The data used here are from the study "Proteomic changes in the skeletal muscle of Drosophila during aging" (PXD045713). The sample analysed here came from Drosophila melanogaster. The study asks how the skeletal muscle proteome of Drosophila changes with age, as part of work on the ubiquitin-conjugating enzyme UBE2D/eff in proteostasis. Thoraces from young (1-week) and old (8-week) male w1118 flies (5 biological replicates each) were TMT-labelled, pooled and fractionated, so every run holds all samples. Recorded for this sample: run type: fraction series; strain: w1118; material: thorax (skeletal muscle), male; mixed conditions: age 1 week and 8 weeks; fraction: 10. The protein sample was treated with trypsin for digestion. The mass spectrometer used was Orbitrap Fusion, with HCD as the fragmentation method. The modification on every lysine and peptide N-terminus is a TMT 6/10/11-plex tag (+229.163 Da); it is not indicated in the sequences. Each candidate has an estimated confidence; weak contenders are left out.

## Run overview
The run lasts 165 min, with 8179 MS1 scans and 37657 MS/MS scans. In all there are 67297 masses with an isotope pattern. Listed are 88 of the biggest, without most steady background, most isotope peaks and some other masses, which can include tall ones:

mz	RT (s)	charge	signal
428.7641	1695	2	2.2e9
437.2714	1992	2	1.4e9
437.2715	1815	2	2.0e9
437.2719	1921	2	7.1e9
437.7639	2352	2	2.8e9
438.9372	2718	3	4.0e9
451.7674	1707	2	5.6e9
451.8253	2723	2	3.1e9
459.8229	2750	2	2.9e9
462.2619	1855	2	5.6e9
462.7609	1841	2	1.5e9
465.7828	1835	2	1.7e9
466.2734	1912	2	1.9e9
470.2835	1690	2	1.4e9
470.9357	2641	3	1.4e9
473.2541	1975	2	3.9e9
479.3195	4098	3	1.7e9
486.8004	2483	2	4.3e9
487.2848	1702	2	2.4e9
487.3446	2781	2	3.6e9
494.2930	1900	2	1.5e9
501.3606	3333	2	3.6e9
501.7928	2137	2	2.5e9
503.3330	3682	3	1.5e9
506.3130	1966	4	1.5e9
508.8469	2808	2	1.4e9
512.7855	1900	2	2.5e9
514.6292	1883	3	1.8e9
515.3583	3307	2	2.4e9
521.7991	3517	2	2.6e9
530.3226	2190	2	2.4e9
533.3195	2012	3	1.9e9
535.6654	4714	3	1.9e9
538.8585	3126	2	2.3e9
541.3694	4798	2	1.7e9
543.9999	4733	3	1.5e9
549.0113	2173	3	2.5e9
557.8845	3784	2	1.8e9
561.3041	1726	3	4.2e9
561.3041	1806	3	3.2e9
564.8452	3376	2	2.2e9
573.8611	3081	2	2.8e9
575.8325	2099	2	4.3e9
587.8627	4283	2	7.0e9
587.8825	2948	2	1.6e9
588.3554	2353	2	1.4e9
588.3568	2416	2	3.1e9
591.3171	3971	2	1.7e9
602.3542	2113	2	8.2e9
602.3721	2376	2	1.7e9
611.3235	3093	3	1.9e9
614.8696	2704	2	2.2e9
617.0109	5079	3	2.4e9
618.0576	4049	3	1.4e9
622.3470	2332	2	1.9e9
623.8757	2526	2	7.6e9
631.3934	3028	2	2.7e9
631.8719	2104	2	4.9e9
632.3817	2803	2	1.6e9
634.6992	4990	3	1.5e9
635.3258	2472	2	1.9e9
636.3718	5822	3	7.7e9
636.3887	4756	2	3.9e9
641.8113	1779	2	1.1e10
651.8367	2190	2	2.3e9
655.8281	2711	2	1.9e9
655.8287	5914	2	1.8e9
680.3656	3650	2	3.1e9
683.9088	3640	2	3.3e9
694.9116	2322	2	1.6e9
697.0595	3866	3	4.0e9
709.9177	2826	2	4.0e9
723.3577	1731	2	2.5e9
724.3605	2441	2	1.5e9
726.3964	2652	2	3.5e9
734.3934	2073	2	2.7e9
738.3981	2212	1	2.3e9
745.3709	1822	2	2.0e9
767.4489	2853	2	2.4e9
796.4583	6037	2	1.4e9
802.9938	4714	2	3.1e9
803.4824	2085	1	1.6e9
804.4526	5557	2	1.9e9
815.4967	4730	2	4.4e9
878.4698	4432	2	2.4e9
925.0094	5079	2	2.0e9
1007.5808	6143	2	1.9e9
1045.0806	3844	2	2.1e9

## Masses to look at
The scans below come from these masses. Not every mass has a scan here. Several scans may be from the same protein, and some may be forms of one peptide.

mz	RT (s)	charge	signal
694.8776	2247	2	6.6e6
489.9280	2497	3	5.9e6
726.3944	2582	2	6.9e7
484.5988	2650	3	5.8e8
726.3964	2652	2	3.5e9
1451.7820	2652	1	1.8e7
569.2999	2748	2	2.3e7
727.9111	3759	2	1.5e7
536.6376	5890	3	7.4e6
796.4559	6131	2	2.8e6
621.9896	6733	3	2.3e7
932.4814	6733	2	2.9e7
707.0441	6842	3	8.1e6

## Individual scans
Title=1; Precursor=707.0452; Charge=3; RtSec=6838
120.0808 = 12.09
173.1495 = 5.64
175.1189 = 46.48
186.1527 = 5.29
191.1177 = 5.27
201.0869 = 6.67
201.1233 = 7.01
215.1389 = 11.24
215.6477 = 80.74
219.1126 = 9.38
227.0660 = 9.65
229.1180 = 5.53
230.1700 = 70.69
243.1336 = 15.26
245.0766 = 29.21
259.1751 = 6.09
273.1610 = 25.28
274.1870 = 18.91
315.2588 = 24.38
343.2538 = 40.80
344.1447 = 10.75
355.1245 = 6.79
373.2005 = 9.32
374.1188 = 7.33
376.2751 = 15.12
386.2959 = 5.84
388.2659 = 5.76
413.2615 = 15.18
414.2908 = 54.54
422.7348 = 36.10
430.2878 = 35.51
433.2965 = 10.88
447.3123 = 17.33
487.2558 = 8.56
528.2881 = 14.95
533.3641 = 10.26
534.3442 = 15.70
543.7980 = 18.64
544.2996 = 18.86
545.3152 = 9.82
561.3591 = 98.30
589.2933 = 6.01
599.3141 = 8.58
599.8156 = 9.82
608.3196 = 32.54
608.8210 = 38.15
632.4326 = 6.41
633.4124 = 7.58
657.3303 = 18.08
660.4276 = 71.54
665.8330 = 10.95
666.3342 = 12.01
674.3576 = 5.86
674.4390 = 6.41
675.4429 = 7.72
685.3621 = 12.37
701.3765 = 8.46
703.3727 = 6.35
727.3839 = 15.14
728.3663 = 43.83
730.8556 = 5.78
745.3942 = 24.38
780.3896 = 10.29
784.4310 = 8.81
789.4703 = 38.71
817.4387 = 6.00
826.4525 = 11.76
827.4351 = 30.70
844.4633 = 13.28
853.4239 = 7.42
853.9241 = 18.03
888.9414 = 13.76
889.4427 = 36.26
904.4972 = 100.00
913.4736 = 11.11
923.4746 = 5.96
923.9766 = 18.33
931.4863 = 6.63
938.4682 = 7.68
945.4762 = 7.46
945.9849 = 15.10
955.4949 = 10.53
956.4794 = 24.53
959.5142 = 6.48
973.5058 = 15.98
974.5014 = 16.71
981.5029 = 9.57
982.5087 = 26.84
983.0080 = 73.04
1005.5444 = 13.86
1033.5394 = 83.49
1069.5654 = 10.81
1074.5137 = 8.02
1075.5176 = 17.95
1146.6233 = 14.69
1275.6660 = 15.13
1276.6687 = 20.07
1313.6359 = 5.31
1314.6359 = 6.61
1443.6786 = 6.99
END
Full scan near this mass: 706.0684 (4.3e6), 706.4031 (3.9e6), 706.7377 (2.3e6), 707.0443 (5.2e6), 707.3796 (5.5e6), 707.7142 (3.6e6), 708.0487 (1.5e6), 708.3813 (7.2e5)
Ions assigned:
m/z 120.0808: imm(F)
m/z 175.1189: y1+
m/z 191.1177: int. AF-CO
m/z 201.0869: int. AE
m/z 201.1233: int. VE-CO
m/z 215.1389: int. EL-CO
m/z 215.6477: y3++
m/z 219.1126: int. AF
m/z 227.0660: int. ED-H2O
m/z 229.1180: int. VE
m/z 230.1700: whole tag
m/z 243.1336: int. EL
m/z 245.0766: int. ED
m/z 273.1610: y4++
m/z 274.1870: y2+
m/z 315.2588: a1+
m/z 343.2538: b1+
m/z 344.1447: int. VED
m/z 373.2005: y6++
m/z 374.1188: int. EDE
m/z 386.2959: a2+
m/z 413.2615: y3-NH3+
m/z 414.2908: b2+
m/z 422.7348: y7++
m/z 430.2878: y3+
m/z 487.2558: y8++
m/z 528.2881: y4-NH3+
m/z 533.3641: a3+
m/z 543.7980: y9++
m/z 544.2996: y9++ M+1
m/z 545.3152: y4+
m/z 561.3591: b3+
m/z 599.3141: y10-H2O++
m/z 599.8156: y10-H2O++ M+1
m/z 608.3196: y10++
m/z 608.8210: y10++ M+1
m/z 632.4326: a4+
m/z 657.3303: y5-NH3+
m/z 660.4276: b4+
m/z 665.8330: y11++
m/z 666.3342: y11++ M+1
m/z 674.3576: y5+
m/z 701.3765: precursor-NH3+++
m/z 727.3839: y6-H2O+
m/z 728.3663: y6-NH3+
m/z 745.3942: y6+
m/z 789.4703: b5+
m/z 826.4525: y7-H2O+
m/z 827.4351: y7-NH3+
m/z 844.4633: y7+
m/z 853.4239: y14++
m/z 888.9414: y15++
m/z 904.4972: b6+
m/z 923.4746: b14++
m/z 955.4949: y8-H2O+
m/z 956.4794: y8-NH3+
m/z 973.5058: y8+
m/z 974.5014: y8+ M+1
m/z 1005.5444: a7+
m/z 1033.5394: b7+
m/z 1069.5654: y9-NH3+
m/z 1146.6233: b8+
m/z 1275.6660: b9+
m/z 1276.6687: b9+ M+1
m/z 1313.6359: y11-NH3+
m/z 1314.6359: y11-NH3+ M+1
Matches:
1. LAFVEDELEVAEDRVR (firm, 99%)

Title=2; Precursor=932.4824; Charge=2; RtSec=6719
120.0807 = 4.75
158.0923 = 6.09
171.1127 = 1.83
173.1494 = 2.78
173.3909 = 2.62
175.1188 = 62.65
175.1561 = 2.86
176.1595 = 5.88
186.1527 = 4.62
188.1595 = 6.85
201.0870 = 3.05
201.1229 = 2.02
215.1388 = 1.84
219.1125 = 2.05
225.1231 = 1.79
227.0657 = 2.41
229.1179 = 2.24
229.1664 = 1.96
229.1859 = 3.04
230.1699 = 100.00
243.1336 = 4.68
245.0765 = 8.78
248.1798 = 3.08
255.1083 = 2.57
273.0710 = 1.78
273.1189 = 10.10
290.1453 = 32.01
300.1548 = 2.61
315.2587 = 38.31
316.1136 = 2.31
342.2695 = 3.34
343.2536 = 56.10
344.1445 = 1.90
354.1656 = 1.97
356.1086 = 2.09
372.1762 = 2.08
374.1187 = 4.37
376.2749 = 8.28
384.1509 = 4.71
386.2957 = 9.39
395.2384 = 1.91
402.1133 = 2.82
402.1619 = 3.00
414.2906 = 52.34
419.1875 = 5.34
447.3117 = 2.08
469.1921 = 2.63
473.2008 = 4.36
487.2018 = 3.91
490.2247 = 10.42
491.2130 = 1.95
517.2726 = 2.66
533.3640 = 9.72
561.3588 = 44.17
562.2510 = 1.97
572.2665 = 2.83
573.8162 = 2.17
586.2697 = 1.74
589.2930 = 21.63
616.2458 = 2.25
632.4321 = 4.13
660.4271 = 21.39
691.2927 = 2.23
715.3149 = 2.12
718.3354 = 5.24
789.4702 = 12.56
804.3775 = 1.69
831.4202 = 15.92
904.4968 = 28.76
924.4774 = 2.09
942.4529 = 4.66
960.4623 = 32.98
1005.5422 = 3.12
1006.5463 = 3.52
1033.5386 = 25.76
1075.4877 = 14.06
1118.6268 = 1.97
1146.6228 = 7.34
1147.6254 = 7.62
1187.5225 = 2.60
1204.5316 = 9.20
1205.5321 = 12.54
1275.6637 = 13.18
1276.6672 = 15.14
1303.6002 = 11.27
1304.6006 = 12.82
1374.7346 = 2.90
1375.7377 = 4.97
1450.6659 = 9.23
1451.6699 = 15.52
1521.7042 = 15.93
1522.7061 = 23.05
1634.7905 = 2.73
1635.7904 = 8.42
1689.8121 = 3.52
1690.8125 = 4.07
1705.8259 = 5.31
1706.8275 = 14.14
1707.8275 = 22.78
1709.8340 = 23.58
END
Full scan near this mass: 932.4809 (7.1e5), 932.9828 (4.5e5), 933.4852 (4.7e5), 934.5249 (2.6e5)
Relative to scan 1, the neutral mass is about 255.16 Da lighter. Shared peaks include scan 1's b3+, b4+, b5+, b6+, b7+, b8+, b9+ and y1+. Moved by the same mass: scan 1's y4+ to 290.1453 (y2+ here), y5+ to 419.1875 (y3+ here), y6+ to 490.2247 (y4+ here), y7+ to 589.2930 (y5+ here), y8+ to 718.3354 (y6+ here).
Ions assigned:
m/z 120.0807: imm(F)
m/z 158.0923: y1-NH3+
m/z 171.1127: int. VA
m/z 175.1188: y1+
m/z 201.0870: int. AE
m/z 201.1229: int. VE-CO
m/z 215.1388: int. EL-CO
m/z 219.1125: int. AF
m/z 225.1231: int. EL-H2O
m/z 227.0657: int. ED-H2O
m/z 229.1179: int. VE
m/z 230.1699: whole tag
m/z 243.1336: int. EL
m/z 245.0765: int. ED
m/z 273.1189: y2-NH3+
m/z 290.1453: y2+
m/z 300.1548: int. EVA
m/z 315.2587: a1+
m/z 316.1136: int. AED
m/z 343.2536: b1+
m/z 344.1445: int. VED
m/z 354.1656: int. ELE-H2O
m/z 356.1086: int. EDE-H2O
m/z 372.1762: int. ELE
m/z 374.1187: int. EDE
m/z 386.2957: a2+
m/z 402.1619: y3-NH3+
m/z 414.2906: b2+
m/z 419.1875: y3+
m/z 473.2008: y4-NH3+
m/z 487.2018: int. EDEL
m/z 490.2247: y4+
m/z 491.2130: int. FVED
m/z 533.3640: a3+
m/z 561.3588: b3+
m/z 572.2665: y5-NH3+
m/z 589.2930: y5+
m/z 632.4321: a4+
m/z 660.4271: b4+
m/z 718.3354: y6+
m/z 789.4702: b5+
m/z 831.4202: y7+
m/z 904.4968: b6+
m/z 942.4529: y8-H2O+
m/z 960.4623: y8+
m/z 1005.5422: a7+
m/z 1006.5463: a7+ M+1
m/z 1033.5386: b7+
m/z 1075.4877: y9+
m/z 1118.6268: a8+
m/z 1146.6228: b8+
m/z 1147.6254: b8+ M+1
m/z 1204.5316: y10+
m/z 1205.5321: y10+ M+1
m/z 1275.6637: b9+
m/z 1276.6672: b9+ M+1
m/z 1303.6002: y11+
m/z 1304.6006: y11+ M+1
m/z 1374.7346: b10+
m/z 1450.6659: y12+
m/z 1451.6699: y12+ M+1
m/z 1521.7042: y13+
m/z 1522.7061: y13+ M+1
Matches:
1. LAFVEDELEVAEDR (firm, 99%)

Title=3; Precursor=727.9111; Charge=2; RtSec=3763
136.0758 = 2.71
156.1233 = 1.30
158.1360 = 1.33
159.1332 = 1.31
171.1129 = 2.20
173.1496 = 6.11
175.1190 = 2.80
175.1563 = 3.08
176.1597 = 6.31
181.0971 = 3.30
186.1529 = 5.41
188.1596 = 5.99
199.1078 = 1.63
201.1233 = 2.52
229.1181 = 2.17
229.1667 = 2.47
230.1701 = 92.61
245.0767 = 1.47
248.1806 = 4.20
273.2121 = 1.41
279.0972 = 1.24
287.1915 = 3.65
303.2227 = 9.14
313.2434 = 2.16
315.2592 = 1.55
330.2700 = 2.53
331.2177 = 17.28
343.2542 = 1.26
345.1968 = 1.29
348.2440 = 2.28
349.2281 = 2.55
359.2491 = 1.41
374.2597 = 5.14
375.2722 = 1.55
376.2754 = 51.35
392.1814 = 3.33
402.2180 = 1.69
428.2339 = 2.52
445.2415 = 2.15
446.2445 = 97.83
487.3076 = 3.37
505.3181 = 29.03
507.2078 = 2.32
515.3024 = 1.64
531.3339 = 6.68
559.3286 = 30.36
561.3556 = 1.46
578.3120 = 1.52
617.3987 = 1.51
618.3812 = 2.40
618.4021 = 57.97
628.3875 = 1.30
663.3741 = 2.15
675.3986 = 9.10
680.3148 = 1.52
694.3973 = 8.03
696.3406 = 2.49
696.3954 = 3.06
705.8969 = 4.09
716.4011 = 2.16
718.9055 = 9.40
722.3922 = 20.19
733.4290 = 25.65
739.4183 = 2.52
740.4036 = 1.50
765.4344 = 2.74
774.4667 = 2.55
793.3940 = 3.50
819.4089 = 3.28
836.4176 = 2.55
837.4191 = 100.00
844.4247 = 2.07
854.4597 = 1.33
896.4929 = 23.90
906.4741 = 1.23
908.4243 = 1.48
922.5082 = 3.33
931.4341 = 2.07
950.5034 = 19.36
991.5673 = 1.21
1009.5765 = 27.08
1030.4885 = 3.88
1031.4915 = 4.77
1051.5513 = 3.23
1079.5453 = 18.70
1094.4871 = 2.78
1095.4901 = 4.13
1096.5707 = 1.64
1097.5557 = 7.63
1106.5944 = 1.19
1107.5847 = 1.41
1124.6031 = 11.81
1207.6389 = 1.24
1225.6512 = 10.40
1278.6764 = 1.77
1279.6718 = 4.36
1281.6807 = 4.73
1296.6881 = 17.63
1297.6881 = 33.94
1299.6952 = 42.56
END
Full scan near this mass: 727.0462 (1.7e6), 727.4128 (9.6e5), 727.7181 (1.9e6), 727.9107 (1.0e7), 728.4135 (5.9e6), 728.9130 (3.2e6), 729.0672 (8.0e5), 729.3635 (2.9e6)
Ions assigned:
m/z 136.0758: imm(Y)
m/z 201.1233: int. DL-CO
m/z 229.1181: int. DL
m/z 230.1701: whole tag
m/z 279.0972: int. YD
m/z 303.2227: a1+
m/z 331.2177: b1+
m/z 359.2491: y1-NH3+
m/z 376.2754: y1+
m/z 392.1814: int. DLY
m/z 428.2339: b2-H2O+
m/z 446.2445: b2+
m/z 487.3076: y2-H2O+
m/z 505.3181: y2+
m/z 507.2078: int. DLYD
m/z 531.3339: a3+
m/z 559.3286: b3+
m/z 618.4021: y3+
m/z 694.3973: a4+
m/z 716.4011: y4-NH3+
m/z 718.9055: precursor-H2O++
m/z 722.3922: b4+
m/z 733.4290: y4+
m/z 819.4089: b5-H2O+
m/z 837.4191: b5+
m/z 896.4929: y5+
m/z 922.5082: a6+
m/z 950.5034: b6+
m/z 991.5673: y6-H2O+
m/z 1009.5765: y6+
m/z 1051.5513: a7+
m/z 1079.5453: b7+
m/z 1106.5944: y7-H2O+
m/z 1107.5847: y7-NH3+
m/z 1124.6031: y7+
Matches:
1. TDLYDIEK (firm, 99%)

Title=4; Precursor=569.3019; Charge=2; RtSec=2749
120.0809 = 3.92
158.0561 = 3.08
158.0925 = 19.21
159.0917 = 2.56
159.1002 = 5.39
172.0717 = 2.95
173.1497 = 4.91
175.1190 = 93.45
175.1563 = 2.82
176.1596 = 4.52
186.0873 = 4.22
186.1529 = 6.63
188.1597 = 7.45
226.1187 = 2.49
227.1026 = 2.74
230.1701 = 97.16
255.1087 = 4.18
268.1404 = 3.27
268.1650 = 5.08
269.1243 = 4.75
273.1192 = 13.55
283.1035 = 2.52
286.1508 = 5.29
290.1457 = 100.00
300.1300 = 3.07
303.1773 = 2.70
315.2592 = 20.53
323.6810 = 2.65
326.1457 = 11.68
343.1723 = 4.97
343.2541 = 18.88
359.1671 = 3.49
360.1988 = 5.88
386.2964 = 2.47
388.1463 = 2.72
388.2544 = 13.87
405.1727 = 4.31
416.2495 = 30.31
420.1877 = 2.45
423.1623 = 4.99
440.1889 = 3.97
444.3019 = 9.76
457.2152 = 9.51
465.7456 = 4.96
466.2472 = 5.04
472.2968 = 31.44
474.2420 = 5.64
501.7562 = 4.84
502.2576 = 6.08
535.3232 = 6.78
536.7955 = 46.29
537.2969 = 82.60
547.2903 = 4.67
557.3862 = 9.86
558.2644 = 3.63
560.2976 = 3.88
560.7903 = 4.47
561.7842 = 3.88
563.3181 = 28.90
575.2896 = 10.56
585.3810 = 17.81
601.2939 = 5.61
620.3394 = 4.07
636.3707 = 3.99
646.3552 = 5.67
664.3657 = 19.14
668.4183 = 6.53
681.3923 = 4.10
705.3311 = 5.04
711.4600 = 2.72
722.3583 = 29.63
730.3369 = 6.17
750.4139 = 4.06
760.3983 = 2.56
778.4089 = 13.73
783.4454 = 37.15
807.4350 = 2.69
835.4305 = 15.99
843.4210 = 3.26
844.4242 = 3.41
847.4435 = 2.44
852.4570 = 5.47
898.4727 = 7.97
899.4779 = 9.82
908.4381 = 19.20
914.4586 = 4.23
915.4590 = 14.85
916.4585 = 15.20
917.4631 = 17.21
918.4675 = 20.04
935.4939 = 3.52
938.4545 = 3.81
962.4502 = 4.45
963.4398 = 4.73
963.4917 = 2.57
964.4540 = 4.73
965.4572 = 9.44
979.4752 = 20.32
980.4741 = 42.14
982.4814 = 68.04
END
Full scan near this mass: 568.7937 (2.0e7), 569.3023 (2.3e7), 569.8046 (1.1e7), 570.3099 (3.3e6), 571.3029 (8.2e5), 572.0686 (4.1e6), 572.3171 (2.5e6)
Ions assigned:
m/z 120.0809: imm(F)
m/z 158.0925: y1-NH3+
m/z 159.0917: imm(W)
m/z 175.1190: y1+
m/z 230.1701: whole tag
m/z 255.1087: int. TNG-H2O
m/z 273.1192: int. TNG
m/z 286.1508: y2-NH3+
m/z 300.1300: int. NGQ
m/z 303.1773: y2+
m/z 343.1723: y3-NH3+
m/z 360.1988: y3+
m/z 388.2544: a1+
m/z 416.2495: b1+
m/z 420.1877: int. FTNG
m/z 457.2152: y4-NH3+
m/z 474.2420: y4+
m/z 535.3232: a2+
m/z 558.2644: y5-NH3+
m/z 560.2976: precursor-H2O++
m/z 560.7903: precursor-NH3++
m/z 563.3181: b2+
m/z 575.2896: y5+
m/z 636.3707: a3+
m/z 646.3552: b3-H2O+
m/z 664.3657: b3+
m/z 705.3311: y6-NH3+
m/z 722.3583: y6+
m/z 750.4139: a4+
m/z 760.3983: b4-H2O+
m/z 778.4089: b4+
m/z 807.4350: a5+
m/z 835.4305: b5+
m/z 935.4939: a6+
m/z 963.4917: b6+
Matches:
1. WFTNGQR (firm, 99%)

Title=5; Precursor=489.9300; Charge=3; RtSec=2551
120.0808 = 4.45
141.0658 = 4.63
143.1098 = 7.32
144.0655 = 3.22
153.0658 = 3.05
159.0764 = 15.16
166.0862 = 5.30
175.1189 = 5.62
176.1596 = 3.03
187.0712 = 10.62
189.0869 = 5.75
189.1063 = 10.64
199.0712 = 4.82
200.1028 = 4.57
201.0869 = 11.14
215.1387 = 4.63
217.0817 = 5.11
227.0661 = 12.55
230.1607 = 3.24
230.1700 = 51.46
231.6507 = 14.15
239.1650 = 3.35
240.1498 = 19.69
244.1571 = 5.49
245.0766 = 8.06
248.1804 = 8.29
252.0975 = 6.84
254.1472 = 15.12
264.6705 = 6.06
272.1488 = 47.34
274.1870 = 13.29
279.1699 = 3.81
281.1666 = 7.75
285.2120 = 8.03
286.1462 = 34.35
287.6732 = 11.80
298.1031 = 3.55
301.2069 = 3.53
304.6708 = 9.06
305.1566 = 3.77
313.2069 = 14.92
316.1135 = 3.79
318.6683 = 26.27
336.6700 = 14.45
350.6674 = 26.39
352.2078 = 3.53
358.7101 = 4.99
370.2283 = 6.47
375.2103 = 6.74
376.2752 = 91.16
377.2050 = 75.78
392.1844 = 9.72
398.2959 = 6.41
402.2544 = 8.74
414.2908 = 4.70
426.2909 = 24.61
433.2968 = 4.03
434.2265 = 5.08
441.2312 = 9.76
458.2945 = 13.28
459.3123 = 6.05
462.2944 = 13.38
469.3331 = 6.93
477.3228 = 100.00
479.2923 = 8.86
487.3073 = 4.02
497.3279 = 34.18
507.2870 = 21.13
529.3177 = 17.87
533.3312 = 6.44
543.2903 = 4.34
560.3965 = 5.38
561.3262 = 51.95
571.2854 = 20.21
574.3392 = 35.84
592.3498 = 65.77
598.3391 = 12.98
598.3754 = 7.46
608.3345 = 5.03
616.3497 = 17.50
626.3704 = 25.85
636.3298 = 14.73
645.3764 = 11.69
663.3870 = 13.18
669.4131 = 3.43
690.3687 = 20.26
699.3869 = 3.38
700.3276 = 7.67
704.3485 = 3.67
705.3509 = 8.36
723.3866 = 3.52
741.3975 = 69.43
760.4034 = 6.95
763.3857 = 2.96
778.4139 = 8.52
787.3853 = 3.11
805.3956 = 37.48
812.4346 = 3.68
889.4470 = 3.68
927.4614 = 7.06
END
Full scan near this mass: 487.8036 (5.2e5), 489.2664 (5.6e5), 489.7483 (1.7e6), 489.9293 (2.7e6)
Ions assigned:
m/z 230.1607: y2-H2O++
m/z 230.1700: whole tag
m/z 239.1650: y2++
m/z 287.6732: y3-H2O++
m/z 298.1031: int. AED-H2O
m/z 316.1135: int. AED
m/z 376.2752: y1+
m/z 377.2050: b1+
m/z 426.2909: b2-CH4SO+
m/z 459.3123: y2-H2O+
m/z 462.2944: a2+
m/z 477.3228: y2+
m/z 497.3279: b3-CH4SO+
m/z 533.3312: a3+
m/z 561.3262: b3+
m/z 574.3392: y3-H2O+
m/z 592.3498: y3+
m/z 626.3704: b4-CH4SO+
m/z 645.3764: y4-H2O+
m/z 663.3870: y4+
m/z 690.3687: b4+
m/z 741.3975: b5-CH4SO+
m/z 760.4034: y5-H2O+
m/z 778.4139: y5+
m/z 787.3853: b5-H2O+
m/z 805.3956: b5+
m/z 812.4346: b6-CH4SO+
m/z 889.4470: y6-H2O+
m/z 927.4614: b7-CH4SO+
Matches:
1. M[Oxidation]LAEDADTK (firm, 99%)

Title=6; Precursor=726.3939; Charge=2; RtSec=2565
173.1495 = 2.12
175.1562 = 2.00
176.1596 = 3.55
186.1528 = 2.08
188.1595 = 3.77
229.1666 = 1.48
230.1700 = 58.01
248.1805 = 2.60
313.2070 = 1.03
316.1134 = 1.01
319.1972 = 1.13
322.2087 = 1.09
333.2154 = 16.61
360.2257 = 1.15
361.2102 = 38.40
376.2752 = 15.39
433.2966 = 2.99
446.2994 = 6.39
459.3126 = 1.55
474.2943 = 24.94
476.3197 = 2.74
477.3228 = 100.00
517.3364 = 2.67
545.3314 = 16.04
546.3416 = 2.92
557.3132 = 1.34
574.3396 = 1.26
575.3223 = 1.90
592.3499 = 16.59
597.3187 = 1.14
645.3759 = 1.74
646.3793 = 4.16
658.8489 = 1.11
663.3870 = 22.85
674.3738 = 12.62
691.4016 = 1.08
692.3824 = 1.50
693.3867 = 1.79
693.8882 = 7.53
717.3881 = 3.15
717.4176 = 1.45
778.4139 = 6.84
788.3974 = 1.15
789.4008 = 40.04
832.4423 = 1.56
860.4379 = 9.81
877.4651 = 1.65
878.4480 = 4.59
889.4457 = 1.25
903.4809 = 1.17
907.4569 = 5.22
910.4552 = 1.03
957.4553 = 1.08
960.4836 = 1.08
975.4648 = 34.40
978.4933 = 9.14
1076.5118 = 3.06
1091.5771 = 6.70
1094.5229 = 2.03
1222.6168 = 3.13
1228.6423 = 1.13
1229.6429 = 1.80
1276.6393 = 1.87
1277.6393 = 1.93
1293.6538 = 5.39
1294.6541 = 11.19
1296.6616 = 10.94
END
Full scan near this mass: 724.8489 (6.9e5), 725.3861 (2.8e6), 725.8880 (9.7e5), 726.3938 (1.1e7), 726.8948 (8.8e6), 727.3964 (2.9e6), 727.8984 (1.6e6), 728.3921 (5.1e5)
Compared with scan 5, this peptide measures about 15.99 Da lighter. Shared peaks include scan 5's y1+, y2+, y3+, y4+ and y5+. Shifted by that mass: scan 5's b1+ to 361.2102, b3+ to 545.3314, b4+ to 674.3738, b5+ to 789.4008.
Ions assigned:
m/z 230.1700: whole tag
m/z 316.1134: int. AED
m/z 333.2154: a1+
m/z 361.2102: b1+
m/z 376.2752: y1+
m/z 446.2994: a2+
m/z 459.3126: y2-H2O+
m/z 474.2943: b2+
m/z 477.3228: y2+
m/z 517.3364: a3+
m/z 545.3314: b3+
m/z 574.3396: y3-H2O+
m/z 575.3223: y3-NH3+
m/z 592.3499: y3+
m/z 645.3759: y4-H2O+
m/z 646.3793: a4+
m/z 663.3870: y4+
m/z 674.3738: b4+
m/z 717.3881: precursor-H2O++
m/z 778.4139: y5+
m/z 789.4008: b5+
m/z 832.4423: a6+
m/z 860.4379: b6+
m/z 889.4457: y6-H2O+
m/z 907.4569: y6+
m/z 957.4553: b7-H2O+
m/z 960.4836: y7-H2O+
m/z 975.4648: b7+
m/z 978.4933: y7+
m/z 1076.5118: b8+
m/z 1091.5771: y8+
Matches:
1. MLAEDADTK (firm, 99%)

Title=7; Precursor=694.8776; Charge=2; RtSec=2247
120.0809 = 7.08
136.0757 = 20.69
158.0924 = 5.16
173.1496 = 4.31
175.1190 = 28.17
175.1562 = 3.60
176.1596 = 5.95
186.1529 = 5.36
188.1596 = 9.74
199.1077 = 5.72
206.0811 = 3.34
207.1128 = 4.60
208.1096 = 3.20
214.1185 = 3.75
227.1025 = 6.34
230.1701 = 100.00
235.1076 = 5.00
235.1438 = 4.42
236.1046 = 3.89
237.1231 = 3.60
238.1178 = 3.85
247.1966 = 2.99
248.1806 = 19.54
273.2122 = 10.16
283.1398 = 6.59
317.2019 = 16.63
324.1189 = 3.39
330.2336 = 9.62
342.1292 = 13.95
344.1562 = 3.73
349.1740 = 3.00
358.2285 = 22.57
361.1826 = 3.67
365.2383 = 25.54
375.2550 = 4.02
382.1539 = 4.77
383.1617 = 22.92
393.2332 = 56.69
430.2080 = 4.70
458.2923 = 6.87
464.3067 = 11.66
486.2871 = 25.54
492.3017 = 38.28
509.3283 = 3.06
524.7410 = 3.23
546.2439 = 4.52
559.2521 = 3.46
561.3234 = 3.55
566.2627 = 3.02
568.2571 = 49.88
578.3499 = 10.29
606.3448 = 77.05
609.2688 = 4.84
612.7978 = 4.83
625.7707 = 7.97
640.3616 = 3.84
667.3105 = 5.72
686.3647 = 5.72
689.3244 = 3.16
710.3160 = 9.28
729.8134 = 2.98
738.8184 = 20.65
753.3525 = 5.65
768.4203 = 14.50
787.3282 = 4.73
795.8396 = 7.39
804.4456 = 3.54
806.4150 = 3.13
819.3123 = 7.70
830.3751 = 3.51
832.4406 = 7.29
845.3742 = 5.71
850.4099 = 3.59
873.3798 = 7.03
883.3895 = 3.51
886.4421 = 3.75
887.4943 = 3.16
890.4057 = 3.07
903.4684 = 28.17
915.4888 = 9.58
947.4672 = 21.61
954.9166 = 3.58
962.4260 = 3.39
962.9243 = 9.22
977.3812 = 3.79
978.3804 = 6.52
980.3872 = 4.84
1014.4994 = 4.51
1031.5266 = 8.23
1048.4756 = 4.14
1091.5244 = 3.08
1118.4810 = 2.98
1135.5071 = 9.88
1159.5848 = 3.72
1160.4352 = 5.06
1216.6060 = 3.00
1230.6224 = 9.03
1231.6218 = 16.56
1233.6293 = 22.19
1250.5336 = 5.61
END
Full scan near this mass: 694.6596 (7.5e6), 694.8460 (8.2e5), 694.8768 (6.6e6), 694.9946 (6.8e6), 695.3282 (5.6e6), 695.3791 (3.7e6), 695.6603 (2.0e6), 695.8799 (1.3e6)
Ions assigned:
m/z 120.0809: imm(F)
m/z 158.0924: y1-NH3+
m/z 175.1190: y1+
m/z 230.1701: whole tag
m/z 330.2336: a1+
m/z 344.1562: y3-NH3+
m/z 358.2285: b1+
m/z 361.1826: y3+
m/z 458.2923: a2+
m/z 486.2871: b2+
m/z 640.3616: b4+
m/z 686.3647: precursor-NH3++
m/z 768.4203: b5+
m/z 806.4150: y7+
m/z 886.4421: y8-NH3+
m/z 887.4943: a6+
m/z 903.4684: y8+
m/z 915.4888: b6+
m/z 1014.4994: y9-NH3+
m/z 1031.5266: y9+
Matches:
1. QQPGQFIGER (firm, 99%)

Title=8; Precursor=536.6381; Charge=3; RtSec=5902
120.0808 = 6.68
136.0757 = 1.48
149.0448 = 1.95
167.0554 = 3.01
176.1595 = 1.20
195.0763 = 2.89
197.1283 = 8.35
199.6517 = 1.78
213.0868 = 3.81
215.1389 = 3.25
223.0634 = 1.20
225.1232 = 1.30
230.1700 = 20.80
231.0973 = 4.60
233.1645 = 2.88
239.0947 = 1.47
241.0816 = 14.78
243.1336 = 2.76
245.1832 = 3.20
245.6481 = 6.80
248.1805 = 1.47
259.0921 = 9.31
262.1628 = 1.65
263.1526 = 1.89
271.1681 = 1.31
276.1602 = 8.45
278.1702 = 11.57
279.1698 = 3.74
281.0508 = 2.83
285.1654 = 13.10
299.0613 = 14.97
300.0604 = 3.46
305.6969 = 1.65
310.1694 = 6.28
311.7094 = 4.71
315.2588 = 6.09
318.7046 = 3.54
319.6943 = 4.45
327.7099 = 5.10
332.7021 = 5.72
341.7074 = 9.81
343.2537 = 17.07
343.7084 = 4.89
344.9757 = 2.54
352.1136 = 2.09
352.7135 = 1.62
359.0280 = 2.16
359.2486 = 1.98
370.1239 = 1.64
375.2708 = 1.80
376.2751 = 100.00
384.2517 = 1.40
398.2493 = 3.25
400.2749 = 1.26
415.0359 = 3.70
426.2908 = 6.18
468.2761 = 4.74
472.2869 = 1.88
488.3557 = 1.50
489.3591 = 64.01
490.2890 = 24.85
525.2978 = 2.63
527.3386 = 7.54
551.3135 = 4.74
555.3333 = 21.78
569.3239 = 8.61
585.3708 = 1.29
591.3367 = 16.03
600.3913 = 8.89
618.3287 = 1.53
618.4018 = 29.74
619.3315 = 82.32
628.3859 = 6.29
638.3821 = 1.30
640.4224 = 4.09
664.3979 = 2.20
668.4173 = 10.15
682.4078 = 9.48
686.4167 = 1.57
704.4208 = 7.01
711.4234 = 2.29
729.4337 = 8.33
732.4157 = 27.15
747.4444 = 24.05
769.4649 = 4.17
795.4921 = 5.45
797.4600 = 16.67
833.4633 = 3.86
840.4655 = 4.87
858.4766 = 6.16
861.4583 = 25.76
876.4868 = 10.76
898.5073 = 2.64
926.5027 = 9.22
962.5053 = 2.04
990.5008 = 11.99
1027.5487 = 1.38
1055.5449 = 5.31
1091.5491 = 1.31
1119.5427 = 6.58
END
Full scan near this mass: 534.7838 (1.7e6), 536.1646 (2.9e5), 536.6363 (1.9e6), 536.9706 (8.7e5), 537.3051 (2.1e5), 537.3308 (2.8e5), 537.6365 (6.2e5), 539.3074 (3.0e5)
Ions assigned:
m/z 215.1389: int. EL-CO
m/z 225.1232: int. EL-H2O
m/z 230.1700: whole tag
m/z 231.0973: int. EE-CO
m/z 241.0816: int. EE-H2O
m/z 243.1336: int. EL
m/z 245.1832: y2++
m/z 259.0921: int. EE
m/z 315.2588: a1+
m/z 343.2537: b1+
m/z 359.2486: y1-NH3+
m/z 376.2751: y1+
m/z 426.2908: b2-CH4SO+
m/z 489.3591: y2+
m/z 490.2890: b2+
m/z 555.3333: b3-CH4SO+
m/z 591.3367: a3+
m/z 600.3913: y3-H2O+
m/z 618.4018: y3+
m/z 619.3315: b3+
m/z 668.4173: b4-CH4SO+
m/z 704.4208: a4+
m/z 729.4337: y4-H2O+
m/z 732.4157: b4+
m/z 747.4444: y4+
m/z 797.4600: b5-CH4SO+
m/z 833.4633: a5+
m/z 858.4766: y5-H2O+
m/z 861.4583: b5+
m/z 876.4868: y5+
m/z 926.5027: b6-CH4SO+
m/z 962.5053: a6+
m/z 990.5008: b6+
m/z 1055.5449: b7-CH4SO+
m/z 1091.5491: a7+
m/z 1119.5427: b7+
Matches:
1. IM[Oxidation]ELEEELK (firm, 99%)

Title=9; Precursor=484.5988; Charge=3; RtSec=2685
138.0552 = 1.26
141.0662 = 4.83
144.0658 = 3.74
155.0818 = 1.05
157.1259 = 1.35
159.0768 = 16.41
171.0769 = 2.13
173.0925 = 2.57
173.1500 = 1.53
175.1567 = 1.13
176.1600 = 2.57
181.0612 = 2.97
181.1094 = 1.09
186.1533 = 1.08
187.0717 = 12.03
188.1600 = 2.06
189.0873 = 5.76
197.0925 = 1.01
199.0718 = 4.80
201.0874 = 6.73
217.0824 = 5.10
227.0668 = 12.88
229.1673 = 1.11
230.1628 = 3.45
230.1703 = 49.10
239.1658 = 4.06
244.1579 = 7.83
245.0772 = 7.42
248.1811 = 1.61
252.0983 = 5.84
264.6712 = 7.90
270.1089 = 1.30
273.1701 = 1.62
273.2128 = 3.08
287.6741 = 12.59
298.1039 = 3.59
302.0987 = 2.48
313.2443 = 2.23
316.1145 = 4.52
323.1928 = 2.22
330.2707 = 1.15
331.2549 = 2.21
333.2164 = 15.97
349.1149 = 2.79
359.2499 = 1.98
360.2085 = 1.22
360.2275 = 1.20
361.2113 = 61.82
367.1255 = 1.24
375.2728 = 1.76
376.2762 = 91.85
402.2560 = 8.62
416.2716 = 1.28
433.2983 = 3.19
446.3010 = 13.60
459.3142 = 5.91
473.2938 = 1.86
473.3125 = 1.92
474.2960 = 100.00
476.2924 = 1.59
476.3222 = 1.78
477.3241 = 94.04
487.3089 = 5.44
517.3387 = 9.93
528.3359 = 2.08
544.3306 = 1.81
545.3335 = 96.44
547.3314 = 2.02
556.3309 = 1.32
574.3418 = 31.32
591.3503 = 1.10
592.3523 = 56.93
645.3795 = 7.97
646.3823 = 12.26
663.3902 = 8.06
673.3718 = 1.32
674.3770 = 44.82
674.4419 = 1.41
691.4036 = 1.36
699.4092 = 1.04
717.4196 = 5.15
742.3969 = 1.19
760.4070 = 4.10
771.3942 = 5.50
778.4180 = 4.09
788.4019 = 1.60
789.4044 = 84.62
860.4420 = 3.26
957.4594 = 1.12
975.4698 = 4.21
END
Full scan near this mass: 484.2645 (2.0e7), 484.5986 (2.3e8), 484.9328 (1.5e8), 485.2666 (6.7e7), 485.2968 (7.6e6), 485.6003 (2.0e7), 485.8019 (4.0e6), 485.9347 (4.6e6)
The same neutral mass as scan 6, in a different charge state, but 2 min later. Shared peaks include scan 6's b5+, b6+, b7+, y1+, y2+, y3+, y4+ and y5+.
Ions assigned:
m/z 159.0768: int. DA-CO
m/z 173.0925: int. AE-CO
m/z 187.0717: int. DA
m/z 189.0873: int. DT-CO
m/z 199.0718: int. DT-H2O
m/z 201.0874: int. AE
m/z 217.0824: int. DT
m/z 227.0668: int. ED-H2O
m/z 230.1628: y2-H2O++
m/z 230.1703: whole tag
m/z 239.1658: y2++
m/z 245.0772: int. ED
m/z 287.6741: y3-H2O++
m/z 298.1039: int. AED-H2O
m/z 302.0987: int. DAD
m/z 316.1145: int. AED
m/z 323.1928: y4-H2O++
m/z 333.2164: a1+
m/z 359.2499: y1-NH3+
m/z 361.2113: b1+
m/z 376.2762: y1+
m/z 446.3010: a2+
m/z 459.3142: y2-H2O+
m/z 474.2960: b2+
m/z 477.3241: y2+
m/z 517.3387: a3+
m/z 545.3335: b3+
m/z 574.3418: y3-H2O+
m/z 592.3523: y3+
m/z 645.3795: y4-H2O+
m/z 646.3823: a4+
m/z 663.3902: y4+
m/z 674.3770: b4+
m/z 760.4070: y5-H2O+
m/z 771.3942: b5-H2O+
m/z 778.4180: y5+
m/z 789.4044: b5+
m/z 860.4420: b6+
m/z 957.4594: b7-H2O+
m/z 975.4698: b7+
Matches:
1. MLAEDADTK (firm, 99%)

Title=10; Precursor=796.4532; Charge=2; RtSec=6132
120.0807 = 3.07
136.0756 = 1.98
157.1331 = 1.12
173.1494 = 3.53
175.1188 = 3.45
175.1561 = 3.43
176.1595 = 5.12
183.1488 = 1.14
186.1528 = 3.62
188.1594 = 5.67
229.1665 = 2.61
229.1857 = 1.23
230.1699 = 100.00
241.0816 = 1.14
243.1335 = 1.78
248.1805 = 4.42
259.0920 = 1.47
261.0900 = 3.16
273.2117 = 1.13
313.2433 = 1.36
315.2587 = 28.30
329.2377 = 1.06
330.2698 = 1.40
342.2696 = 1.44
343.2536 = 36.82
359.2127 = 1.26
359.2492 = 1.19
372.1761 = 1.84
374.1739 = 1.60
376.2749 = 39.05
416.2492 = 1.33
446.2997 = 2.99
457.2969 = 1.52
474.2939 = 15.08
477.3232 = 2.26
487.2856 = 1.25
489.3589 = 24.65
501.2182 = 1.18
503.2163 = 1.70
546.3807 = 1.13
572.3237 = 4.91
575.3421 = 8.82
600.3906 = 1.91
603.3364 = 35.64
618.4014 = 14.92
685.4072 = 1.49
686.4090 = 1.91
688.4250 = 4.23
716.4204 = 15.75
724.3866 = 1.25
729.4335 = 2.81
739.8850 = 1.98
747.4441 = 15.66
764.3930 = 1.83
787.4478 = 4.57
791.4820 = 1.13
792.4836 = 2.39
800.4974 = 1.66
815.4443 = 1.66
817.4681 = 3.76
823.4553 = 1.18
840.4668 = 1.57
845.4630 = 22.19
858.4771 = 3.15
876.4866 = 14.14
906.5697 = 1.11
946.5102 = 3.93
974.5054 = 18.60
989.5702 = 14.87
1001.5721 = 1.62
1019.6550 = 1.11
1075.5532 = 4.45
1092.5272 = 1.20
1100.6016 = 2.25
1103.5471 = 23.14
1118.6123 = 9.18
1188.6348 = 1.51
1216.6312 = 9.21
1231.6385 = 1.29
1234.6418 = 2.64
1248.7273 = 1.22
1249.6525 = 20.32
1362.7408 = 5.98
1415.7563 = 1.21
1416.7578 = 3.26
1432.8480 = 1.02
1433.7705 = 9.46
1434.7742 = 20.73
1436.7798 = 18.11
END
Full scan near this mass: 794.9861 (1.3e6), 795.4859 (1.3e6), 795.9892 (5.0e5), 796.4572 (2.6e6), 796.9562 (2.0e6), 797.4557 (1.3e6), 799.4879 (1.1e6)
Compared with scan 8, this peptide measures about 16.00 Da lighter. Recurring here: scan 8's b1+, y1+, y2+, y3+, y4+ and y5+. Moved by the same mass: scan 8's b2+ to 474.2939, b3+ to 603.3364, b4+ to 716.4204, b5+ to 845.4630, b6+ to 974.5054.
Ions assigned:
m/z 230.1699: whole tag
m/z 241.0816: int. EE-H2O
m/z 243.1335: int. EL
m/z 259.0920: int. EE
m/z 261.0900: int. ME
m/z 315.2587: a1+
m/z 343.2536: b1+
m/z 359.2492: y1-NH3+
m/z 372.1761: int. ELE
m/z 374.1739: int. MEL
m/z 376.2749: y1+
m/z 446.2997: a2+
m/z 474.2939: b2+
m/z 489.3589: y2+
m/z 501.2182: int. ELEE
m/z 503.2163: int. MELE
m/z 575.3421: a3+
m/z 600.3906: y3-H2O+
m/z 603.3364: b3+
m/z 618.4014: y3+
m/z 688.4250: a4+
m/z 716.4204: b4+
m/z 729.4335: y4-H2O+
m/z 747.4441: y4+
m/z 787.4478: precursor-H2O++
m/z 817.4681: a5+
m/z 845.4630: b5+
m/z 858.4771: y5-H2O+
m/z 876.4866: y5+
m/z 946.5102: a6+
m/z 974.5054: b6+
m/z 989.5702: y6+
m/z 1075.5532: a7+
m/z 1100.6016: y7-H2O+
m/z 1103.5471: b7+
m/z 1118.6123: y7+
m/z 1188.6348: a8+
m/z 1216.6312: b8+
m/z 1231.6385: y8-H2O+
m/z 1249.6525: y8+
Matches:
1. IMELEEELK (firm, 99%)

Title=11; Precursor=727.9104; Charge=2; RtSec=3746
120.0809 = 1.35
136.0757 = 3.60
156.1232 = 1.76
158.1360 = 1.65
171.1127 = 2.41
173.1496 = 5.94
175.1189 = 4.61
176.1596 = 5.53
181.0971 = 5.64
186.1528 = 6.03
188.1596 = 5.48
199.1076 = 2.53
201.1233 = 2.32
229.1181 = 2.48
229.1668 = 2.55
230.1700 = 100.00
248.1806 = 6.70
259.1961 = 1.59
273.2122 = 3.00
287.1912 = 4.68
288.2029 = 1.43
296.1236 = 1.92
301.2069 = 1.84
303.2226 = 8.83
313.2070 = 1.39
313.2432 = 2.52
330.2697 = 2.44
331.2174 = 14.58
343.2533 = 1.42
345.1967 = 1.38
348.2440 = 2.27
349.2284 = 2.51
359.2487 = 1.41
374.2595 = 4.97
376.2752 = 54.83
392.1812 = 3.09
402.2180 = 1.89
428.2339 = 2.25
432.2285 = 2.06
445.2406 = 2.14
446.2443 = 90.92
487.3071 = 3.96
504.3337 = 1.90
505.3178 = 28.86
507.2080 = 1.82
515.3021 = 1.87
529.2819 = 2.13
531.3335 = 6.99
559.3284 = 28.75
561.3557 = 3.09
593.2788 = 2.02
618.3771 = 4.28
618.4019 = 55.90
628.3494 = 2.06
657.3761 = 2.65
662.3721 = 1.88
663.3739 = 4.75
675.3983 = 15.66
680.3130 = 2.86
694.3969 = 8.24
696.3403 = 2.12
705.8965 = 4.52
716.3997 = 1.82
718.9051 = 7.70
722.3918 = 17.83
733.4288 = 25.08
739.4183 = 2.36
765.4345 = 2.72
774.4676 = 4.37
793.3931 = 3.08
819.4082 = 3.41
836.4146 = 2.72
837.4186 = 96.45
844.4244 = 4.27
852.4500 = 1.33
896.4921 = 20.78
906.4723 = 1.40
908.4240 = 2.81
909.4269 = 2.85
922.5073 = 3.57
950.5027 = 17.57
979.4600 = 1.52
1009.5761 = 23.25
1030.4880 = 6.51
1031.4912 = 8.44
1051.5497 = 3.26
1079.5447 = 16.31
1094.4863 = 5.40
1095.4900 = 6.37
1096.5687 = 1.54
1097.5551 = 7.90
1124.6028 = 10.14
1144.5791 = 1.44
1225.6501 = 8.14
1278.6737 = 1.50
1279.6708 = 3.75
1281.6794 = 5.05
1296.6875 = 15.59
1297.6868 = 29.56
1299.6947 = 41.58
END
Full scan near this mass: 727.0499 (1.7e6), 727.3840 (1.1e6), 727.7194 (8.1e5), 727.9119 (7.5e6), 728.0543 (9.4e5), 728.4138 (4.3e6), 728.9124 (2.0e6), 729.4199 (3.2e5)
The same precursor as scan 3 and at about the same time. Shared peaks include that scan's b7+, y1+, y2+, y3+, y4+, y5+, y6+ and y7+.
Ions assigned:
m/z 136.0757: imm(Y)
m/z 201.1233: int. DL-CO
m/z 229.1181: int. DL
m/z 230.1700: whole tag
m/z 303.2226: a1+
m/z 331.2174: b1+
m/z 359.2487: y1-NH3+
m/z 376.2752: y1+
m/z 392.1812: int. DLY
m/z 428.2339: b2-H2O+
m/z 446.2443: b2+
m/z 487.3071: y2-H2O+
m/z 505.3178: y2+
m/z 507.2080: int. DLYD
m/z 531.3335: a3+
m/z 559.3284: b3+
m/z 618.4019: y3+
m/z 694.3969: a4+
m/z 716.3997: y4-NH3+
m/z 718.9051: precursor-H2O++
m/z 722.3918: b4+
m/z 733.4288: y4+
m/z 819.4082: b5-H2O+
m/z 837.4186: b5+
m/z 896.4921: y5+
m/z 922.5073: a6+
m/z 950.5027: b6+
m/z 1009.5761: y6+
m/z 1051.5497: a7+
m/z 1079.5447: b7+
m/z 1124.6028: y7+
Matches:
1. TDLYDIEK (firm, 99%)

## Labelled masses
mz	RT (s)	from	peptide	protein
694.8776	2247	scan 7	QQPGQFIGER	FXNA-like protease (Q8MT48)
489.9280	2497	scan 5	M[Oxidation]LAEDADTK	Tm2 (or a close relative)
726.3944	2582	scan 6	MLAEDADTK	Tm2 (or a close relative)
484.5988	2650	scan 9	MLAEDADTK	Tm2 (or a close relative)
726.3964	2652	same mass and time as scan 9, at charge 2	MLAEDADTK	Tm2 (or a close relative)
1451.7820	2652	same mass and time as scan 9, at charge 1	MLAEDADTK	Tm2 (or a close relative)
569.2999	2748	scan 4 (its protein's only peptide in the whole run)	WFTNGQR	Lectin-galC1 (rests on one peptide)
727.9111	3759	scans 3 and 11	TDLYDIEK	FXNA-like protease (Q8MT48)
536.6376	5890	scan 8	IM[Oxidation]ELEEELK	Tm2 (or a close relative)
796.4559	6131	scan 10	IMELEEELK	Tm2 (or a close relative)
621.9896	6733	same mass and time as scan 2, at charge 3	LAFVEDELEVAEDR	Tm2 (or a close relative)
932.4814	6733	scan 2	LAFVEDELEVAEDR	Tm2 (or a close relative)
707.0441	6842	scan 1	LAFVEDELEVAEDRVR	Tm2 (or a close relative)

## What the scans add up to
- Scans 1, 2, 5, 6, 8, 9 and 10: 4 peptides of Isoform Embryonic of Tropomyosin-2 (Tm2, P09491-2). These scans cover residues 153-161, 169-184 and 190-198 of its 284 residues. Each could also come from a close relative.
- Scans 3, 7 and 11: 2 peptides of FXNA-like protease (CG9416-PA, Q8MT48). These scans cover residues 55-64 and 106-113 of its 861 residues.